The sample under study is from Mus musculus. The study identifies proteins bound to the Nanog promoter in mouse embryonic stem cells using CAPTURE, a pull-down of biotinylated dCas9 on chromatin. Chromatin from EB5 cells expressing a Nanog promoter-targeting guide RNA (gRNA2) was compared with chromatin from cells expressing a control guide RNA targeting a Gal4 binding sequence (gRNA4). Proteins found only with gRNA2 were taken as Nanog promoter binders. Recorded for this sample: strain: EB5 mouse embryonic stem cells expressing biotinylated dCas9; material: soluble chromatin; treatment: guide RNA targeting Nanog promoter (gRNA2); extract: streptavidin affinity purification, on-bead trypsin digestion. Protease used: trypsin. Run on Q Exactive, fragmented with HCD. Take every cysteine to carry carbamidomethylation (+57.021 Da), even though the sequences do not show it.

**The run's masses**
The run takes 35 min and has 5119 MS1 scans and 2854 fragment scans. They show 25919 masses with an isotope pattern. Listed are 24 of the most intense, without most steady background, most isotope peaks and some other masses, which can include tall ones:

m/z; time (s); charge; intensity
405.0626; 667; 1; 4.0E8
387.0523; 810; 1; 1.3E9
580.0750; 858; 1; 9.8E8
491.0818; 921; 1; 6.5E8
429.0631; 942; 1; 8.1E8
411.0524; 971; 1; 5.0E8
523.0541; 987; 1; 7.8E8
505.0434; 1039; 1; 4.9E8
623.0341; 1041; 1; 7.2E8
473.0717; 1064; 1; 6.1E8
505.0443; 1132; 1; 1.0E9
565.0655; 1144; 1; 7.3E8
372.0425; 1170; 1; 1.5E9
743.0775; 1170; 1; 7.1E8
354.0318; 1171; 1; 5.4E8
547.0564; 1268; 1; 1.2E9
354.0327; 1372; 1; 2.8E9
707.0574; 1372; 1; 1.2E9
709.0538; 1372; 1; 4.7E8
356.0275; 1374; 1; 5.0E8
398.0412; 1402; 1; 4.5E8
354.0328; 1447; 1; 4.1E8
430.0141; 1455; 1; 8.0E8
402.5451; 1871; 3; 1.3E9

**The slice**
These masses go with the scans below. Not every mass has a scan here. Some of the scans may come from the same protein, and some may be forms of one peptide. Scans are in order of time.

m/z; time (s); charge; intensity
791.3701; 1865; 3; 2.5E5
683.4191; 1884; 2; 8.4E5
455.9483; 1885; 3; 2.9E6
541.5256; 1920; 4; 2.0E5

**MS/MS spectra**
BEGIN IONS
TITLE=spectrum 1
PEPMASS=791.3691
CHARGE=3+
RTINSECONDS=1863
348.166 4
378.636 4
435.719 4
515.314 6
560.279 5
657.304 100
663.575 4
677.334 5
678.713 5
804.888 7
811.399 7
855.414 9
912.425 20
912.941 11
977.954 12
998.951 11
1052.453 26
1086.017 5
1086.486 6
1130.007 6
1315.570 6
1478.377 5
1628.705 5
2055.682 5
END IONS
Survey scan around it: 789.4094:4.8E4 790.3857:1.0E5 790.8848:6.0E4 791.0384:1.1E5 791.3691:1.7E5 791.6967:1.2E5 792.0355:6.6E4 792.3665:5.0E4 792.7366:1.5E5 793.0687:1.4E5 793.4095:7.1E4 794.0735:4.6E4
Fragment annotation: {"804.89": "y14++", "855.41": "y15++ +T", "912.43": "y16++ +N", "977.95": "y17++ +M"}
Candidates, best first:
* LSSEMNTSTVNSAREELMESR isolated at M+1	0.25
* LSSEMN(deam)TSTVNSAREELMESR	0.05
Deamidation and a 13C precursor both add about 1 Da.
Source protein: Lamin-B1 (Lmnb1, P14733), if the peptide is right

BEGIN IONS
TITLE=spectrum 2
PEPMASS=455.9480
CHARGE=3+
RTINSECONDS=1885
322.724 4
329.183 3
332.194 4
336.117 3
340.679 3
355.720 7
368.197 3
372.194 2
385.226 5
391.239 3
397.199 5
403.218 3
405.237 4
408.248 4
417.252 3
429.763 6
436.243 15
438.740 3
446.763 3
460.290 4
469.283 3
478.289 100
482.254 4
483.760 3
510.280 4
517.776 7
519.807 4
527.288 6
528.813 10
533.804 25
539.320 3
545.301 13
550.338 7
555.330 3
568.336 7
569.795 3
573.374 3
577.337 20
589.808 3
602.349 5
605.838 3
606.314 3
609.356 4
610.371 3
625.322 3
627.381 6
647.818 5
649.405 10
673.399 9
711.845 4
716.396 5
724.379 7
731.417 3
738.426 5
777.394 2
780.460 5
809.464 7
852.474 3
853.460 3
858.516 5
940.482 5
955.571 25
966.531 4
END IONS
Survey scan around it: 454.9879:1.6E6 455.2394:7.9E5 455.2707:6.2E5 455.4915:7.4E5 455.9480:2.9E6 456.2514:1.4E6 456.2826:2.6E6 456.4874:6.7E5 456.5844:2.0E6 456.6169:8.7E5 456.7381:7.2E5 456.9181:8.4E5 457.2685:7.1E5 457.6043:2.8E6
Fragment annotation: {"417.25": "y4", "545.30": "y6 +GA", "673.40": "y7 +K", "858.52": "y9 +GK", "429.76": "y9++", "955.57": "y10 +P", "478.29": "y10++", "528.81": "y11++ +T", "577.34": "y12++ +P", "385.23": "y12+++", "329.18": "y3-NH3", "519.81": "y11-H2O++", "568.34": "y12-H2O++"}
Candidates, best first:
* VIPTPGKKGAAQAK	0.99
Source protein: Nucleolin (Ncl, P09405)

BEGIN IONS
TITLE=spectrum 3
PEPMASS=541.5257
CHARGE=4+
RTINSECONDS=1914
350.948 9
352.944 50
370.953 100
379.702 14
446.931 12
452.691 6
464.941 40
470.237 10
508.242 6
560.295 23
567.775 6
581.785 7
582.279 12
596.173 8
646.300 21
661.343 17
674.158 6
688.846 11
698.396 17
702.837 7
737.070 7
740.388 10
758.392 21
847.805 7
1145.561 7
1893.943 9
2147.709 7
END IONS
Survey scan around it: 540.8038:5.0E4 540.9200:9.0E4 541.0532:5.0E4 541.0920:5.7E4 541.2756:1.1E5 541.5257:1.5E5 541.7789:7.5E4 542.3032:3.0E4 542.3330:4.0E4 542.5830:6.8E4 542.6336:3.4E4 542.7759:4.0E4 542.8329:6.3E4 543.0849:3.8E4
Fragment annotation: {"560.30": "y4", "661.34": "y5 +T", "758.39": "y6 +P", "379.70": "y6++", "470.24": "y11+++", "581.79": "b9++", "646.30": "b10++ +E", "702.84": "b11++ +I", "740.39": "y6-H2O"}
Candidates, best first:
* FAKEFMDRHEIPTAQWR isolated at M+1	0.90
Source protein: Trifunctional purine biosynthetic protein adenosine-3 (Gart, Q64737)

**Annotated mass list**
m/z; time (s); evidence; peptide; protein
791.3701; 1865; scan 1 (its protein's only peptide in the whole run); LSSEMNTSTVNSAREELMESR isolated at M+1 (only a guess); Lmnb1, if the peptide is right (rests on one peptide)
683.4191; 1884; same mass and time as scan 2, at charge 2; VIPTPGKKGAAQAK; Ncl
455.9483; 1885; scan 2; VIPTPGKKGAAQAK; Ncl
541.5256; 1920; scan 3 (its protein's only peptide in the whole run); FAKEFMDRHEIPTAQWR isolated at M+1; Gart (rests on one peptide)